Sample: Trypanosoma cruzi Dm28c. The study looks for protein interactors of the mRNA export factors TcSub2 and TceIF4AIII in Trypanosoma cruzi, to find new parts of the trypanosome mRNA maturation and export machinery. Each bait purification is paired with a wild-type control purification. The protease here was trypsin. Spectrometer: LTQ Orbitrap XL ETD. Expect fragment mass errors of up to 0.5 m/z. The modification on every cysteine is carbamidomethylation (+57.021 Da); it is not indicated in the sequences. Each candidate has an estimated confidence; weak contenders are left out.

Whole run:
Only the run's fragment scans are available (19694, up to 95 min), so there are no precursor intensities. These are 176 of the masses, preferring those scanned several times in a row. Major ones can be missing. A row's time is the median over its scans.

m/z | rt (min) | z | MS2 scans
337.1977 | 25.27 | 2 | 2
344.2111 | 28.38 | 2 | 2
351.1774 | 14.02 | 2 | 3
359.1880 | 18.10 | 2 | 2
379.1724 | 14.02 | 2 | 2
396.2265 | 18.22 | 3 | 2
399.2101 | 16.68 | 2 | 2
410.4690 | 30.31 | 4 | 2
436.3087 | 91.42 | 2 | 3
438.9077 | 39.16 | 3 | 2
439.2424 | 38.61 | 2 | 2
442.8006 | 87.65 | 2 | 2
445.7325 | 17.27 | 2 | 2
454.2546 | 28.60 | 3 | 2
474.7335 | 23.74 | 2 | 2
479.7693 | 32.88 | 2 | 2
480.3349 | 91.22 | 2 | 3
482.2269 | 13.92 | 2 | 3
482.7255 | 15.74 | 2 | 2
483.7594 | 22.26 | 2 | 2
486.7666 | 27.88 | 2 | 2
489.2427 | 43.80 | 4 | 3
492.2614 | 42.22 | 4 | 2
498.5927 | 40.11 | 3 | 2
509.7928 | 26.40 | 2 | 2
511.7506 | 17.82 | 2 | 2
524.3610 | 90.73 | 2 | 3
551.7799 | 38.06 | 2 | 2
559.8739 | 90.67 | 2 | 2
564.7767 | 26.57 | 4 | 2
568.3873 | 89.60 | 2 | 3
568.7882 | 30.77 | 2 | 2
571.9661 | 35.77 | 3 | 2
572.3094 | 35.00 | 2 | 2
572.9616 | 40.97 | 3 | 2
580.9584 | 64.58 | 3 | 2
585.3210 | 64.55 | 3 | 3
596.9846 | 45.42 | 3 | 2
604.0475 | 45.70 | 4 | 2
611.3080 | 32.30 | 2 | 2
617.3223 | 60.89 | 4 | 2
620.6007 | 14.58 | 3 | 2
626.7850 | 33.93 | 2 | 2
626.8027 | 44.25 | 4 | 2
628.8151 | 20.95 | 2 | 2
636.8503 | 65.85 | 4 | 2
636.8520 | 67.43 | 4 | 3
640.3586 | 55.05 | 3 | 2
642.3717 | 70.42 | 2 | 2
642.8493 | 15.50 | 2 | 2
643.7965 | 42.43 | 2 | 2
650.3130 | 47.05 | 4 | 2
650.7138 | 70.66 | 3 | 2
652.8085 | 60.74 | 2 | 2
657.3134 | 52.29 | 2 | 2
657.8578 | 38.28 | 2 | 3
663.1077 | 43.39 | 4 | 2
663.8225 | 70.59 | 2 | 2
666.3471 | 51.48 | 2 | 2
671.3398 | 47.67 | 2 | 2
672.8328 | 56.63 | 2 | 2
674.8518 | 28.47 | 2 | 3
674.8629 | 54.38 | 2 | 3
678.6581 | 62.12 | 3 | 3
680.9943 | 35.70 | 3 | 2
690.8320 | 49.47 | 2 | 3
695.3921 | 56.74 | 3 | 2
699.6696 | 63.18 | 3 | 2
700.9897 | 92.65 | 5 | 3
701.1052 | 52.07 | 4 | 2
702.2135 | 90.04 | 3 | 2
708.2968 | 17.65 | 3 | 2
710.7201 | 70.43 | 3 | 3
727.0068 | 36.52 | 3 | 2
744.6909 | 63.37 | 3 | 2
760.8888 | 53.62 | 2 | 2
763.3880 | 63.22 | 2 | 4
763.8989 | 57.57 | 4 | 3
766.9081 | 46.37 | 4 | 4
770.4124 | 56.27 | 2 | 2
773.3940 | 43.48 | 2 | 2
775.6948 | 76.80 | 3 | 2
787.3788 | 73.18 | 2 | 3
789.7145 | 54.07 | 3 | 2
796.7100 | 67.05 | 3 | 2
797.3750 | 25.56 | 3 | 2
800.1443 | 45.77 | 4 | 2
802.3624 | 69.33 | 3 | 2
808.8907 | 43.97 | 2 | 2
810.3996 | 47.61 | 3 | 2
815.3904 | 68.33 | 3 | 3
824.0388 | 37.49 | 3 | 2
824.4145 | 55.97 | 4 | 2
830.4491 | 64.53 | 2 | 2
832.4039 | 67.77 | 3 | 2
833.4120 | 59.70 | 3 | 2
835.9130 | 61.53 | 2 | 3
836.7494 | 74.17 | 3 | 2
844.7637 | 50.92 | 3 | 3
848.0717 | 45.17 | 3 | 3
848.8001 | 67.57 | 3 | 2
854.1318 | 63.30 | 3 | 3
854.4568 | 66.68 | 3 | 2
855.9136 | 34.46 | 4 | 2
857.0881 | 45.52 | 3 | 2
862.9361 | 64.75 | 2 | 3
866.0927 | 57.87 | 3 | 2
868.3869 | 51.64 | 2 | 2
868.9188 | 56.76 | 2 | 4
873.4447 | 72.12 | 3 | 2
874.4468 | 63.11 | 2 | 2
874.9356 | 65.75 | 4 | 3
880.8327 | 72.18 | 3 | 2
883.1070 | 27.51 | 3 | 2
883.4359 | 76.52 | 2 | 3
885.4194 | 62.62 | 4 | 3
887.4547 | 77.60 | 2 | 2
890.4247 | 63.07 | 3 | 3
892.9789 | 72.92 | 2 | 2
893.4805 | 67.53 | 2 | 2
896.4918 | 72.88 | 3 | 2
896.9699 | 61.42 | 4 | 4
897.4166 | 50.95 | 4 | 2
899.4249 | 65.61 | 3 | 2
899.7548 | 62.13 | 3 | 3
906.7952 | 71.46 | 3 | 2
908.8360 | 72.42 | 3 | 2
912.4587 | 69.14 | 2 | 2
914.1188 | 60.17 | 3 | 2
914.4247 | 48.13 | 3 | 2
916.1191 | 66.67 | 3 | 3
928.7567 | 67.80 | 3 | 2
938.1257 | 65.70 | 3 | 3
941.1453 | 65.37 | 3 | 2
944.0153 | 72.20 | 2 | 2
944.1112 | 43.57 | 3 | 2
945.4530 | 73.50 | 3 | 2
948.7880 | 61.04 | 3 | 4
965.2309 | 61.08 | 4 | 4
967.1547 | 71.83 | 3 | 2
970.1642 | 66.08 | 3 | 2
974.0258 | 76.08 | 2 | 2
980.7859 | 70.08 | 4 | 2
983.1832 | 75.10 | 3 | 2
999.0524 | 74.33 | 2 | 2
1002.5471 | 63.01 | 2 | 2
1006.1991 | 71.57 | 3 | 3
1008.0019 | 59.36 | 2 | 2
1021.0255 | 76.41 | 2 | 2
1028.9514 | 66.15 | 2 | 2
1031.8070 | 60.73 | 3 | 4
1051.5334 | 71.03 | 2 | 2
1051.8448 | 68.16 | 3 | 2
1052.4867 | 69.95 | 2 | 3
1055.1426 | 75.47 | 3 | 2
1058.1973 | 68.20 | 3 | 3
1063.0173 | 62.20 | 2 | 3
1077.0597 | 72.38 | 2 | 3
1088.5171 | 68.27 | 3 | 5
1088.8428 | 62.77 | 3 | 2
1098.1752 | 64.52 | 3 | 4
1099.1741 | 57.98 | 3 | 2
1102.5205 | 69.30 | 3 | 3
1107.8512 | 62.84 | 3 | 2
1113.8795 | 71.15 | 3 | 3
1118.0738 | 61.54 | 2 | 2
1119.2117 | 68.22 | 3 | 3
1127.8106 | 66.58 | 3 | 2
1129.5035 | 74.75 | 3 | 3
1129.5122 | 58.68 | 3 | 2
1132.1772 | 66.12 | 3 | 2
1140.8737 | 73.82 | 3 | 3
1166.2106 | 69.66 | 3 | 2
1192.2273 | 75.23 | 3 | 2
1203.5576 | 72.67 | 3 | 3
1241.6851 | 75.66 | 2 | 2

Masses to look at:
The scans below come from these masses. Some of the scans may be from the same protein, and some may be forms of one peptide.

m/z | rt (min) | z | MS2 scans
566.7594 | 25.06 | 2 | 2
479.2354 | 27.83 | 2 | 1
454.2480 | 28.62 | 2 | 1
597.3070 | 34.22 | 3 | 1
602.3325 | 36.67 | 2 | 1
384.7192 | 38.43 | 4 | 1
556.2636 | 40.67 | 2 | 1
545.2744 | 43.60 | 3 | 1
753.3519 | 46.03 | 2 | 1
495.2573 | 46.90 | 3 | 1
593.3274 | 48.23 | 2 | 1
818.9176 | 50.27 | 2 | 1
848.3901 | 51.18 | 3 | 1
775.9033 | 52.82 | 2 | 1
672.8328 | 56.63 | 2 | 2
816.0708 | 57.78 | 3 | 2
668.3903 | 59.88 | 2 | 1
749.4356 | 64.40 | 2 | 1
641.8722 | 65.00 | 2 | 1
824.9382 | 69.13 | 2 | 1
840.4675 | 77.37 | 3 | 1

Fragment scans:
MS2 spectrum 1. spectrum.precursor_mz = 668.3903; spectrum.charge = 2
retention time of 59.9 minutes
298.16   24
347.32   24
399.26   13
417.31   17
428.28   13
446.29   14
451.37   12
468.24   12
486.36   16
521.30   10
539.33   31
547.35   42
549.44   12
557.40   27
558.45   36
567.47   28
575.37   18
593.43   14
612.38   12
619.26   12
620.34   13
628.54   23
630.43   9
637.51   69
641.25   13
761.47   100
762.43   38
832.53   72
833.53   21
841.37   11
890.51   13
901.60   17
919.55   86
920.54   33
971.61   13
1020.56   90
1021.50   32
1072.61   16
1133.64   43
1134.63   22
Peak labels: 298.16 b3-H2O, 347.32 y3, 399.26 b4-H2O, 417.31 b4, 428.28 y4-H2O, 446.29 y4, 486.36 b5-H2O, 547.35 y5, 557.40 b6-H2O, 567.47 y11^2+, 575.37 b6, 630.43 y6-H2O, 761.47 y7, 762.43 y7 isotope, 832.53 y8, 833.53 y8 isotope, 890.51 b9, 901.60 y9-H2O, 919.55 y9, 920.54 y9 isotope, 971.61 b10-H2O, 1020.56 y10, 1021.50 y10 isotope, 1133.64 y11, 1134.63 y11 isotope
Suggested sequence: TTLTSAITTVLSK
Confidence: 99%

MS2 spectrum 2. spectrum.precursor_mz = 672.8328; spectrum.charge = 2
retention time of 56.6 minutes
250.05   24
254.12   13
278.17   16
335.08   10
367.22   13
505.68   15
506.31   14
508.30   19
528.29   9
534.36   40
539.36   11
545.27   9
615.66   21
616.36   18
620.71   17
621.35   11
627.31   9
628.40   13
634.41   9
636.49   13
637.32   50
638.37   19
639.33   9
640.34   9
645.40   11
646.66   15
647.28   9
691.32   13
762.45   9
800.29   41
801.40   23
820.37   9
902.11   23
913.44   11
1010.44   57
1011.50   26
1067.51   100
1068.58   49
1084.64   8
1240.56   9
Peak labels: 250.05 a2, 278.17 b2, 335.08 b3, 505.68 y8^2+, 508.30 y4, 528.29 b5-NH3, 534.36 y9^2+, 545.27 b5, 637.32 y5, 638.37 y5 isotope, 691.32 b6-NH3, 800.29 y6, 801.40 y6 isotope, 820.37 b7-NH3, 913.44 y7, 1010.44 y8, 1011.50 y8 isotope, 1067.51 y9, 1068.58 y9 isotope
Suggested sequence: NYGPLYEYLGR
Confidence: 99%

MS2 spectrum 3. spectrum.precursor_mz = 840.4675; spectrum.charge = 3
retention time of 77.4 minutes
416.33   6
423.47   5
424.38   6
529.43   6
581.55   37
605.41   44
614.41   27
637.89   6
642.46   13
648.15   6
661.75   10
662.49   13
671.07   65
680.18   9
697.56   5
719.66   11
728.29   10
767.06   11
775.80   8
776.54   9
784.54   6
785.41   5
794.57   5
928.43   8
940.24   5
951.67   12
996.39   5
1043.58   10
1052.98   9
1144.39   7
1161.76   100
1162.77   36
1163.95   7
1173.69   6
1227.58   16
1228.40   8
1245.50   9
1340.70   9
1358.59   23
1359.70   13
Peak labels: 416.33 y3, 529.43 y4, 581.55 y10^2+, 614.41 b11-H2O^2+ or a5, 637.89 y11^2+, 642.46 y5, 671.07 b12-H2O^2+, 680.18 b12^2+ or y12-NH3^2+, 728.29 b13^2+, 775.80 b14-H2O^2+, 928.43 b8, 951.67 y8, 996.39 b18^2+, 1043.58 b19-H2O^2+ or b9, 1052.98 b19^2+, 1144.39 b10, 1161.76 y10, 1162.77 y10 isotope, 1227.58 b11-H2O, 1228.40 b11-H2O isotope, 1245.50 b11, 1340.70 b12-H2O, 1358.59 b12, 1359.70 b12 isotope
Suggested sequence: HDFIETNADTTLPLIPVLLLQR
Confidence: 90%

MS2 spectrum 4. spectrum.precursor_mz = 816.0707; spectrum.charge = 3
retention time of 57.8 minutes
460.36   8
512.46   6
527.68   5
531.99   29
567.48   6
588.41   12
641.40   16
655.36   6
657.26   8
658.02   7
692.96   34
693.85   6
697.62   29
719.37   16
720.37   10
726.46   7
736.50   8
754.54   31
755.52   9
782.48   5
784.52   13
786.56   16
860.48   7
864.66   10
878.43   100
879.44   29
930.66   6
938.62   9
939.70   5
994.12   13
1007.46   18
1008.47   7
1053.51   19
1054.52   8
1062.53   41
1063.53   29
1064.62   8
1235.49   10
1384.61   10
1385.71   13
Peak labels: 460.36 y4, 531.99 y9^2+, 588.41 y5, 657.26 b11^2+, 692.96 b12^2+, 697.62 y12^2+, 719.37 y6, 720.37 y6 isotope, 754.54 y13^2+, 782.48 a7, 864.66 b15^2+, 938.62 b8, 939.70 b8 isotope, 994.12 b17^2+, 1053.51 b9, 1054.52 b9 isotope, 1062.53 y9, 1063.53 y9 isotope, 1384.61 b12
Suggested sequence: AWRDPALQDPYAPFVMQSPTR
Confidence: 90%

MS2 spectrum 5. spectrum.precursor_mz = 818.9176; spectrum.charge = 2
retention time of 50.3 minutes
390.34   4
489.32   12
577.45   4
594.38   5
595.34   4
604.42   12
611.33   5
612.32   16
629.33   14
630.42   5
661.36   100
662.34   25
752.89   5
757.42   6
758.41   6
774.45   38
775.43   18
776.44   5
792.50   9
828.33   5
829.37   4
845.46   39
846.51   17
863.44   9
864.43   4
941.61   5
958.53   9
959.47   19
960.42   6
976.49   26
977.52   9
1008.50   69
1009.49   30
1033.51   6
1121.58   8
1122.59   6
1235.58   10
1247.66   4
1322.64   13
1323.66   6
Peak labels: 390.34 y3, 489.32 y4, 604.42 y5, 611.33 b6-H2O, 612.32 b6-NH3, 629.33 b6, 630.42 b6 isotope, 661.36 y6, 662.34 y6 isotope, 757.42 y7-NH3, 774.45 y7, 775.43 y7 isotope, 792.50 b7, 828.33 y8-NH3, 845.46 y8, 846.51 y8 isotope, 863.44 b8, 864.43 b8 isotope, 958.53 b9-H2O, 959.47 b9-NH3, 960.42 b9-NH3 isotope, 976.49 b9, 977.52 b9 isotope, 1008.50 y9, 1009.49 y9 isotope, 1033.51 b10, 1121.58 y10, 1122.59 y10 isotope, 1235.58 y11, 1247.66 b12, 1322.64 y12, 1323.66 y12 isotope
Suggested sequence: TNVSNIYAIGDVTNR
Confidence: 99%

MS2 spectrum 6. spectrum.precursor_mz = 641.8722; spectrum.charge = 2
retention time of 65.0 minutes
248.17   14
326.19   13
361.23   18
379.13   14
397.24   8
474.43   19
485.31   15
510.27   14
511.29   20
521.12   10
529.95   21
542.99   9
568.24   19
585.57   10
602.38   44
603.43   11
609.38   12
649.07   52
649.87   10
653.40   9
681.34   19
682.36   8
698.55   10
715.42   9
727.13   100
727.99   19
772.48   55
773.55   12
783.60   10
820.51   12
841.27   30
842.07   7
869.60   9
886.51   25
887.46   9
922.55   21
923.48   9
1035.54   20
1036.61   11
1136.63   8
Peak labels: 248.17 y2, 326.19 b3, 361.23 y3, 379.13 b4-H2O, 397.24 b4, 474.43 y4, 511.29 b5, 529.95 y10^2+, 568.24 b6, 602.38 y5, 603.43 y5 isotope, 653.40 a7, 681.34 b7, 682.36 b7 isotope, 715.42 y6, 772.48 y7, 773.55 y7 isotope, 886.51 y8, 887.46 y8 isotope, 922.55 b9, 923.48 b9 isotope, 1035.54 b10, 1036.61 b10 isotope, 1136.63 b11
Suggested sequence: (pyro)-QLTANGIQILTK
Confidence: 99%

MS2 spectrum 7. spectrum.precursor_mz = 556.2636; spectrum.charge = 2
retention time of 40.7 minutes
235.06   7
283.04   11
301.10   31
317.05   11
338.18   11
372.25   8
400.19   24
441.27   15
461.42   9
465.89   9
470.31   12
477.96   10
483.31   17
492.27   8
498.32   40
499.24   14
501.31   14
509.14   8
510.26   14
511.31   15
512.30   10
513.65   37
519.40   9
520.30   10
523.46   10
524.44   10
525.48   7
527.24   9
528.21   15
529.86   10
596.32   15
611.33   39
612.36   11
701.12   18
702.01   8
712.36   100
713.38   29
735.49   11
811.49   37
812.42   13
Peak labels: 283.04 b3-H2O, 301.10 b3, 338.18 y2, 372.25 a4, 400.19 b4, 470.31 y7^2+, 483.31 b5-H2O, 498.32 y3, 499.24 y3 isotope, 501.31 b5, 596.32 b6-H2O, 611.33 y4, 612.36 y4 isotope, 712.36 y5, 713.38 y5 isotope, 811.49 y6, 812.42 y6 isotope
Suggested sequence: DGQVTLCYR
Confidence: 99%

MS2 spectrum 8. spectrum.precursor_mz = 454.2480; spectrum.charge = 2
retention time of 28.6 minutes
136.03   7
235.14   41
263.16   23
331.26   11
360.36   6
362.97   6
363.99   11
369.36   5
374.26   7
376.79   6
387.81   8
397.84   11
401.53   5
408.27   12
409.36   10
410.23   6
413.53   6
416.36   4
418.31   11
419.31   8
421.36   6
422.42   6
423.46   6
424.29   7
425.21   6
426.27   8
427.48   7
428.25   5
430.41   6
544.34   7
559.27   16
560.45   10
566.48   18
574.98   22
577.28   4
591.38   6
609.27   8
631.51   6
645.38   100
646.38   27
Peak labels: 235.14 a2, 263.16 b2, 331.26 y3, 430.41 y4, 544.34 y5, 559.27 b5-H2O, 577.28 b5, 645.38 y6
Suggested sequence: YVTNVSPK
Confidence: 98%

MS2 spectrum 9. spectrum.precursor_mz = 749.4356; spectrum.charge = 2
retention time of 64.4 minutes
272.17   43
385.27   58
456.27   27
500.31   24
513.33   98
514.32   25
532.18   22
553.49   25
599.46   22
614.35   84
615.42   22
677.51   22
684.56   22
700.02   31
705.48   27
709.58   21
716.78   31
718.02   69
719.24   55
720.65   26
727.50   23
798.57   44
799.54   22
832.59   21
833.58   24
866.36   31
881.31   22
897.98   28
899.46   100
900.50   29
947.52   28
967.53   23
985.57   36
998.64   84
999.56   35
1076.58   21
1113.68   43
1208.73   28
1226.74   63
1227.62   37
Peak labels: 272.17 y2, 385.27 y3, 456.27 y4, 500.31 b5, 513.33 y5, 514.32 y5 isotope, 599.46 b6, 614.35 y6, 615.42 y6 isotope, 727.50 y7, 798.57 y8, 799.54 y8 isotope, 899.46 y9, 900.50 y9 isotope, 967.53 b10-H2O, 985.57 b10, 998.64 y10, 999.56 y10 isotope, 1113.68 b12, 1208.73 b13-H2O, 1226.74 b13, 1227.62 b13 isotope
Suggested sequence: LAESVVTALTGALPR
Confidence: 99%

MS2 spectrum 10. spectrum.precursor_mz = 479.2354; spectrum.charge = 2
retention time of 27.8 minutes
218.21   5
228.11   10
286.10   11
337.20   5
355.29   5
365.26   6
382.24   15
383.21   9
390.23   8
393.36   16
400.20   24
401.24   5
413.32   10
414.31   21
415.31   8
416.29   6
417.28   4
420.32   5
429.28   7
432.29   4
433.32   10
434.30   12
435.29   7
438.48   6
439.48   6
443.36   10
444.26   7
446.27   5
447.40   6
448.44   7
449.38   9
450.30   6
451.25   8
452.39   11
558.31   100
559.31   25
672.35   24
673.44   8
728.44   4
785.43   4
Peak labels: 218.21 y2, 286.10 b3, 382.24 b4-H2O, 390.23 y4, 393.36 y8^2+, 400.20 b4, 401.24 b4 isotope, 558.31 y6, 559.31 y6 isotope, 672.35 y7, 673.44 y7 isotope, 785.43 y8
Suggested sequence: GDLNPAGDAK
Confidence: 99%

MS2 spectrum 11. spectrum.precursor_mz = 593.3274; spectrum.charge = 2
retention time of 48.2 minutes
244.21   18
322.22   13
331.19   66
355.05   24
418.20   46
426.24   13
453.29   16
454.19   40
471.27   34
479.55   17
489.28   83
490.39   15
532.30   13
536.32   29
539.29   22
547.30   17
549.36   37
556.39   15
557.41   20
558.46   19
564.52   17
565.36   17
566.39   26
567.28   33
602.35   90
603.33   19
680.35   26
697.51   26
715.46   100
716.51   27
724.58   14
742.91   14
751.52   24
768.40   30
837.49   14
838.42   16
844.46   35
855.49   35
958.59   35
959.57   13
Peak labels: 244.21 y2, 331.19 y3, 418.20 y4, 453.29 b5-H2O, 454.19 b5-NH3, 471.27 b5, 489.28 y5, 490.39 y5 isotope, 536.32 y10^2+, 566.39 b6-H2O, 567.28 b6-NH3, 602.35 y6, 603.33 y6 isotope, 680.35 b7-NH3, 697.51 b7 or y7-H2O, 715.46 y7, 716.51 y7 isotope, 768.40 b8, 837.49 b9-H2O, 838.42 b9-NH3, 844.46 y8, 855.49 b9, 958.59 y9, 959.57 y9 isotope
Suggested sequence: GGLNEILASSPK
Confidence: 99%

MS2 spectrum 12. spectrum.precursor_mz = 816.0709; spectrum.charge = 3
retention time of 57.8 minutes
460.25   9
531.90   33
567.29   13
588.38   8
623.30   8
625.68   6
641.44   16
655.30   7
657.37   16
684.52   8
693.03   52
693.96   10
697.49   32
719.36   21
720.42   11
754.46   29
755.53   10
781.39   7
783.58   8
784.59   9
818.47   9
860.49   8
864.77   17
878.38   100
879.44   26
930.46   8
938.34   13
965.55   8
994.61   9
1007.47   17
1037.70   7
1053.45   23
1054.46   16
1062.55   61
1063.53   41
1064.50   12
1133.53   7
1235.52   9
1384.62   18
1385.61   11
The same precursor as scan 4 and at about the same time. Recurring here: that scan's b12^2+, b15^2+, y4, y5, y6, y9, y9^2+ and y12^2+.
Peak labels: 460.25 y4, 531.90 y9^2+, 588.38 y5, 657.37 b11^2+, 693.03 b12^2+, 697.49 y12^2+, 719.36 y6, 720.42 y6 isotope, 818.47 y7, 864.77 b15^2+, 938.34 b8, 965.55 y8, 1037.70 b18^2+, 1053.45 b9, 1054.46 b9 isotope, 1062.55 y9, 1063.53 y9 isotope, 1133.53 y10, 1384.62 b12, 1385.61 b12 isotope
Suggested sequence: AWRDPALQDPYAPFVMQSPTR
Confidence: 99%

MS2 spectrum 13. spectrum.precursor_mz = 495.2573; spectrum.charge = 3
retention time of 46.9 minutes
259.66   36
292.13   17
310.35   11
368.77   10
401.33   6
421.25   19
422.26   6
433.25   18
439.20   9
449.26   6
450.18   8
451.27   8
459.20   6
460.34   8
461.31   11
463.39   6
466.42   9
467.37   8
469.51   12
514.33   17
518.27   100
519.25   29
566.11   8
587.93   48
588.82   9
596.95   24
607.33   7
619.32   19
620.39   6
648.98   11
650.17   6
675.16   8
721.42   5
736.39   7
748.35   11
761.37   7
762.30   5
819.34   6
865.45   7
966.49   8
Peak labels: 259.66 y4^2+, 292.13 b2, 310.35 y5^2+, 368.77 b6^2+, 421.25 y3, 433.25 b7^2+, 439.20 b3 or y7^2+, 514.33 y9-H2O^2+, 518.27 y4, 587.93 y10-H2O^2+, 596.95 y10^2+ or b10-H2O^2+, 607.33 b5, 619.32 y5, 620.39 y5 isotope, 736.39 b6, 748.35 y6, 865.45 b7, 966.49 b8
Suggested sequence: YKFPAEETPFVR
Confidence: 99%

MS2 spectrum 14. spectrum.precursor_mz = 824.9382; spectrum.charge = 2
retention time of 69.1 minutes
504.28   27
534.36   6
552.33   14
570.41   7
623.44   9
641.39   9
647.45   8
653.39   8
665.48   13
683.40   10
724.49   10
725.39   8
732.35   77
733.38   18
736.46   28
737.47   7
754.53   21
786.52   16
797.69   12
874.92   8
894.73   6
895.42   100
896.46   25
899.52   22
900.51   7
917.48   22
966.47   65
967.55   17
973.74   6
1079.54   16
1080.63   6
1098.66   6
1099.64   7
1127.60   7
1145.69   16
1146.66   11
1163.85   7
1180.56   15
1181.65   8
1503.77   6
Peak labels: 504.28 y4, 552.33 b5-H2O, 570.41 b5, 647.45 y11^2+, 665.48 b6-H2O, 683.40 b6, 732.35 y6, 733.38 y6 isotope, 736.46 b7-H2O, 754.53 b7, 895.42 y7, 896.46 y7 isotope, 899.52 b8-H2O, 900.51 b8-H2O isotope, 917.48 b8, 966.47 y8, 967.55 y8 isotope, 1079.54 y9, 1080.63 y9 isotope, 1127.60 b10-H2O, 1145.69 b10, 1146.66 b10 isotope, 1180.56 y10, 1181.65 y10 isotope
Suggested sequence: ELLLTLAYPMPMEK
Confidence: 99%

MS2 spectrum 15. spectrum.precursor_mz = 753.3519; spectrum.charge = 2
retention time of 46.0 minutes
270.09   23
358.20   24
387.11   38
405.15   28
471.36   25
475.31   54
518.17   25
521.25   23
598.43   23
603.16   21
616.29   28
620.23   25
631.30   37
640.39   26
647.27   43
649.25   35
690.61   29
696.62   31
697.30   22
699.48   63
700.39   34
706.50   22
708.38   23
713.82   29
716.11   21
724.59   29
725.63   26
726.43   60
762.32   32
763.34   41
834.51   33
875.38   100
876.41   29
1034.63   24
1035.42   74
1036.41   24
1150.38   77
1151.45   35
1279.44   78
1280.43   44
Peak labels: 471.36 b4, 475.31 y5, 518.17 y10^2+, 603.16 a5, 631.30 b5, 640.39 y12^2+, 647.27 y7, 696.62 y13^2+, 762.32 b6, 875.38 y9, 876.41 y9 isotope, 1035.42 y10, 1036.41 y10 isotope, 1150.38 y11, 1151.45 y11 isotope, 1279.44 y12, 1280.43 y12 isotope
Suggested sequence: ILEDCMPGDSIGAK
Confidence: 99%

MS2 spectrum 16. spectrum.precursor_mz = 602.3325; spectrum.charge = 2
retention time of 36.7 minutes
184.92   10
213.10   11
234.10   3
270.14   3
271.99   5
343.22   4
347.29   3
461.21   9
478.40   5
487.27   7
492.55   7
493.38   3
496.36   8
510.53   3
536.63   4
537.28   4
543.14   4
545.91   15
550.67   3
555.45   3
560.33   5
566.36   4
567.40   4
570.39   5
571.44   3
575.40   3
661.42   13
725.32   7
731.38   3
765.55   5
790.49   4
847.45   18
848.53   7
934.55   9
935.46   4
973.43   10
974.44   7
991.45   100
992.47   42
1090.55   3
Peak labels: 213.10 b2, 234.10 y2, 270.14 b3, 347.29 y3, 461.21 y4, 487.27 y10-H2O^2+, 496.36 y10^2+, 545.91 y11^2+, 560.33 y5, 661.42 y6, 725.32 b8-H2O, 790.49 y7, 847.45 y8, 848.53 y8 isotope, 934.55 y9, 935.46 y9 isotope, 973.43 y10-H2O, 991.45 y10, 992.47 y10 isotope, 1090.55 y11
Suggested sequence: IVGSGETVNLSK
Confidence: 99%

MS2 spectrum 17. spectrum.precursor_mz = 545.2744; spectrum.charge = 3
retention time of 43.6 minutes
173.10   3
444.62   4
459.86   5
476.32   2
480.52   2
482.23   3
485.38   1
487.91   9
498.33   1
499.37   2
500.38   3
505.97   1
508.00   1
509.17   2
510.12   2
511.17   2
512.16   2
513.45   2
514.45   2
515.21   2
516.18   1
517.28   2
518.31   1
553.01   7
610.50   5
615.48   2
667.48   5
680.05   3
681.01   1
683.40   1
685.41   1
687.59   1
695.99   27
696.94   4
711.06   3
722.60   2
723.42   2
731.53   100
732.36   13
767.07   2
Peak labels: 173.10 b2, 459.86 y7^2+, 487.91 y13^3+, 500.38 y4-H2O, 510.12 b10^2+, 512.16 b6-H2O, 553.01 y9^2+, 610.50 y10^2+, 667.48 y11^2+, 695.99 y12^2+, 731.53 y13^2+, 767.07 y14^2+
Suggested sequence: TAAGNDGEFRPFVPR
Confidence: 99%

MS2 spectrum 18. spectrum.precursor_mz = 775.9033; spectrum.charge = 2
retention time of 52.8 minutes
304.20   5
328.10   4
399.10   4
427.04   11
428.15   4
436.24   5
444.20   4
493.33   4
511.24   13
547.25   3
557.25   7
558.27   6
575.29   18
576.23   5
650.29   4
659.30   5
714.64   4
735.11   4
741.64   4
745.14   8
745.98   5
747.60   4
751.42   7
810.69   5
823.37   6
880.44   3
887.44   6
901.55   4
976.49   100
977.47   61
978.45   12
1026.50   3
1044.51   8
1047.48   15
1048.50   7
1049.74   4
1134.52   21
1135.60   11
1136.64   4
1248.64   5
Peak labels: 304.20 b3, 399.10 b4-H2O, 436.24 y3, 547.25 a6, 557.25 b6-H2O, 575.29 b6, 576.23 b6 isotope, 650.29 y5, 747.60 y14^2+, 751.42 y6, 901.55 b10, 976.49 y9, 977.47 y9 isotope, 1047.48 y10, 1048.50 y10 isotope, 1134.52 y11, 1135.60 y11 isotope
Suggested sequence: GM(ox)VLSAPGATTLFNR
Confidence: 99%

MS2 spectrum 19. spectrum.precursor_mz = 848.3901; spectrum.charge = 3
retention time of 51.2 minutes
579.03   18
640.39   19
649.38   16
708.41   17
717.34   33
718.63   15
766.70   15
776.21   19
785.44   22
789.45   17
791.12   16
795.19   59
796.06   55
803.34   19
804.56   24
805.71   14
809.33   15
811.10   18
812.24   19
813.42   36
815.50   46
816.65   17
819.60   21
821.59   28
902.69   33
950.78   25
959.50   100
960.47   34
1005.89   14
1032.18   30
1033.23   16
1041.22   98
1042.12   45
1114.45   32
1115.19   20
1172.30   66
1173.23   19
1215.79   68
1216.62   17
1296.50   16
Peak labels: 708.41 y12-H2O^2+, 717.34 y12^2+, 766.70 y13^2+ or b14^2+, 795.19 y14^2+, 811.10 y6 or y21^3+, 902.69 y16^2+, 959.50 y17^2+, 1041.22 y18^2+, 1114.45 y19^2+, 1172.30 y20^2+, 1215.79 y21^2+, 1296.50 y11
Suggested sequence: ISDFYNTIGVHPTSAEELCSM(ox)R
Confidence: 99%

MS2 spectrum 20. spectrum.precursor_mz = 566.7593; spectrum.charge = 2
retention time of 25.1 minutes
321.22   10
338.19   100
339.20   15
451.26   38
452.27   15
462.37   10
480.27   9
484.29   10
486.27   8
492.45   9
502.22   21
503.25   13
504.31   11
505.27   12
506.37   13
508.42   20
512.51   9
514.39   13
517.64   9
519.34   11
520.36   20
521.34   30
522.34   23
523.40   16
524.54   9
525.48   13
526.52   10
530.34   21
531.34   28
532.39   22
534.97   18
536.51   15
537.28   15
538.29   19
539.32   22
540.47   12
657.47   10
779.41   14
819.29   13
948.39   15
Peak labels: 486.27 b5, 531.34 y10^2+, 539.32 b6-H2O, 819.29 y8, 948.39 y9
Suggested sequence: ALEGDAENEGK
Confidence: 90%

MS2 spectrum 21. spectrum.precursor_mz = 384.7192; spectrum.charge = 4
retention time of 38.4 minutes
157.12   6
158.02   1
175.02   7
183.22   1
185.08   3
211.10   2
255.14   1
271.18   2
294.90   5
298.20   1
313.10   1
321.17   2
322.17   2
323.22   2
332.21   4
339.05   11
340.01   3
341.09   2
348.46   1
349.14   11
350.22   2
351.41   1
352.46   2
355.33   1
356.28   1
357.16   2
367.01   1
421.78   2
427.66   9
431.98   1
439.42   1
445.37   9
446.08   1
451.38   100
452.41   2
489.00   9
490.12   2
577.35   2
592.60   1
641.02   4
Peak labels: no assignments
Suggested sequence: no reliable match

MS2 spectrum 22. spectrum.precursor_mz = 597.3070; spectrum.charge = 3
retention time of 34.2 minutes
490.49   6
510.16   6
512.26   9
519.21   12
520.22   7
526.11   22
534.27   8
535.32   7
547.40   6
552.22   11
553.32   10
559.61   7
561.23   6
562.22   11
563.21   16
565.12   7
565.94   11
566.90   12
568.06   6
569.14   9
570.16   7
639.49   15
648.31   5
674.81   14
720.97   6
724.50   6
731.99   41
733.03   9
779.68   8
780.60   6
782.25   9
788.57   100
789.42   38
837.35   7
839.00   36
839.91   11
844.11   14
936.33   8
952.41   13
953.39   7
Peak labels: 490.49 b9^2+, 519.21 y4, 526.11 y13^3+, 639.49 y10^2+, 648.31 y5, 674.81 y11^2+, 731.99 y12^2+, 788.57 y13^2+, 839.00 y14^2+
Suggested sequence: ITINATHVEYESEKR
Confidence: 99%

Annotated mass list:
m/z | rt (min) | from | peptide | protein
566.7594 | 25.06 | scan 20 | ALEGDAENEGK | Elongation factor Tu (V5DN37)
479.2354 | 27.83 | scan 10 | GDLNPAGDAK | Phospholipase B-like (V5BL53)
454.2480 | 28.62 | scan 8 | YVTNVSPK | Phospholipase B-like (V5BL53)
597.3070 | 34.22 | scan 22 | ITINATHVEYESEKR | Elongation factor Tu (V5DN37)
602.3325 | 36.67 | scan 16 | IVGSGETVNLSK | Elongation factor Tu (V5DN37)
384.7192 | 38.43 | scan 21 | not assigned | -
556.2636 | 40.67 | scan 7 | DGQVTLCYR | TPR
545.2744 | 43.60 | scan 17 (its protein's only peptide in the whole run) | TAAGNDGEFRPFVPR | Protein RER1 (A0A2V2UWG0) (rests on one peptide)
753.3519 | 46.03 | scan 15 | ILEDCMPGDSIGAK | Elongation factor Tu (V5DN37)
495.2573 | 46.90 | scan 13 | YKFPAEETPFVR | Elongation factor Tu (V5DN37)
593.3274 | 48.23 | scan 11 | GGLNEILASSPK | Phospholipase B-like (V5BL53)
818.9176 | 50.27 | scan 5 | TNVSNIYAIGDVTNR | TPR
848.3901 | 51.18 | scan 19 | ISDFYNTIGVHPTSAEELCSM(ox)R | TPR
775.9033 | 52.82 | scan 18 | GM(ox)VLSAPGATTLFNR | Elongation factor Tu (V5DN37)
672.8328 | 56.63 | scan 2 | NYGPLYEYLGR | Phospholipase B-like (V5BL53)
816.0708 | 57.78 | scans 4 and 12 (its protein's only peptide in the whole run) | AWRDPALQDPYAPFVMQSPTR | Uncharacterized protein (A0A2V2WQB6) (rests on one peptide)
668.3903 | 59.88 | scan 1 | TTLTSAITTVLSK | Elongation factor Tu (V5DN37)
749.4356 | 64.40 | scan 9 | LAESVVTALTGALPR | Ubiquitin-conjugating enzyme variant Kua (V5B0L9)
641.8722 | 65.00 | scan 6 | (pyro)-QLTANGIQILTK | TPR
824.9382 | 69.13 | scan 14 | ELLLTLAYPMPMEK | Elongation factor Tu (V5DN37)
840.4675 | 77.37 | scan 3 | HDFIETNADTTLPLIPVLLLQR | Ubiquitin-conjugating enzyme variant Kua (V5B0L9)

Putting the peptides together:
- Scans 1, 13, 14, 15, 16, 18, 20 and 22: 8 peptides of Elongation factor Tu (TCDM_02373, V5DN37). These scans cover residues 38-50, 73-87, 174-185, 191-201, 281-306, 312-326 and 410-423 of its 469 residues.
- Scans 2, 8, 10 and 11: 4 peptides of Phospholipase B-like (TCDM_06484, V5BL53). These scans cover residues 134-145, 501-521 and 587-594 of its 644 residues.
- Scans 3 and 9: 2 peptides of Ubiquitin-conjugating enzyme variant Kua (TCDM_04669, V5B0L9). These scans cover residues 127-148 and 247-261 of its 270 residues.
- Scans 5, 6, 7 and 19: 4 peptides of Trypanothione reductase (TPR, P28593). These scans cover residues 215-223, 242-253, 317-331 and 451-472 of its 492 residues.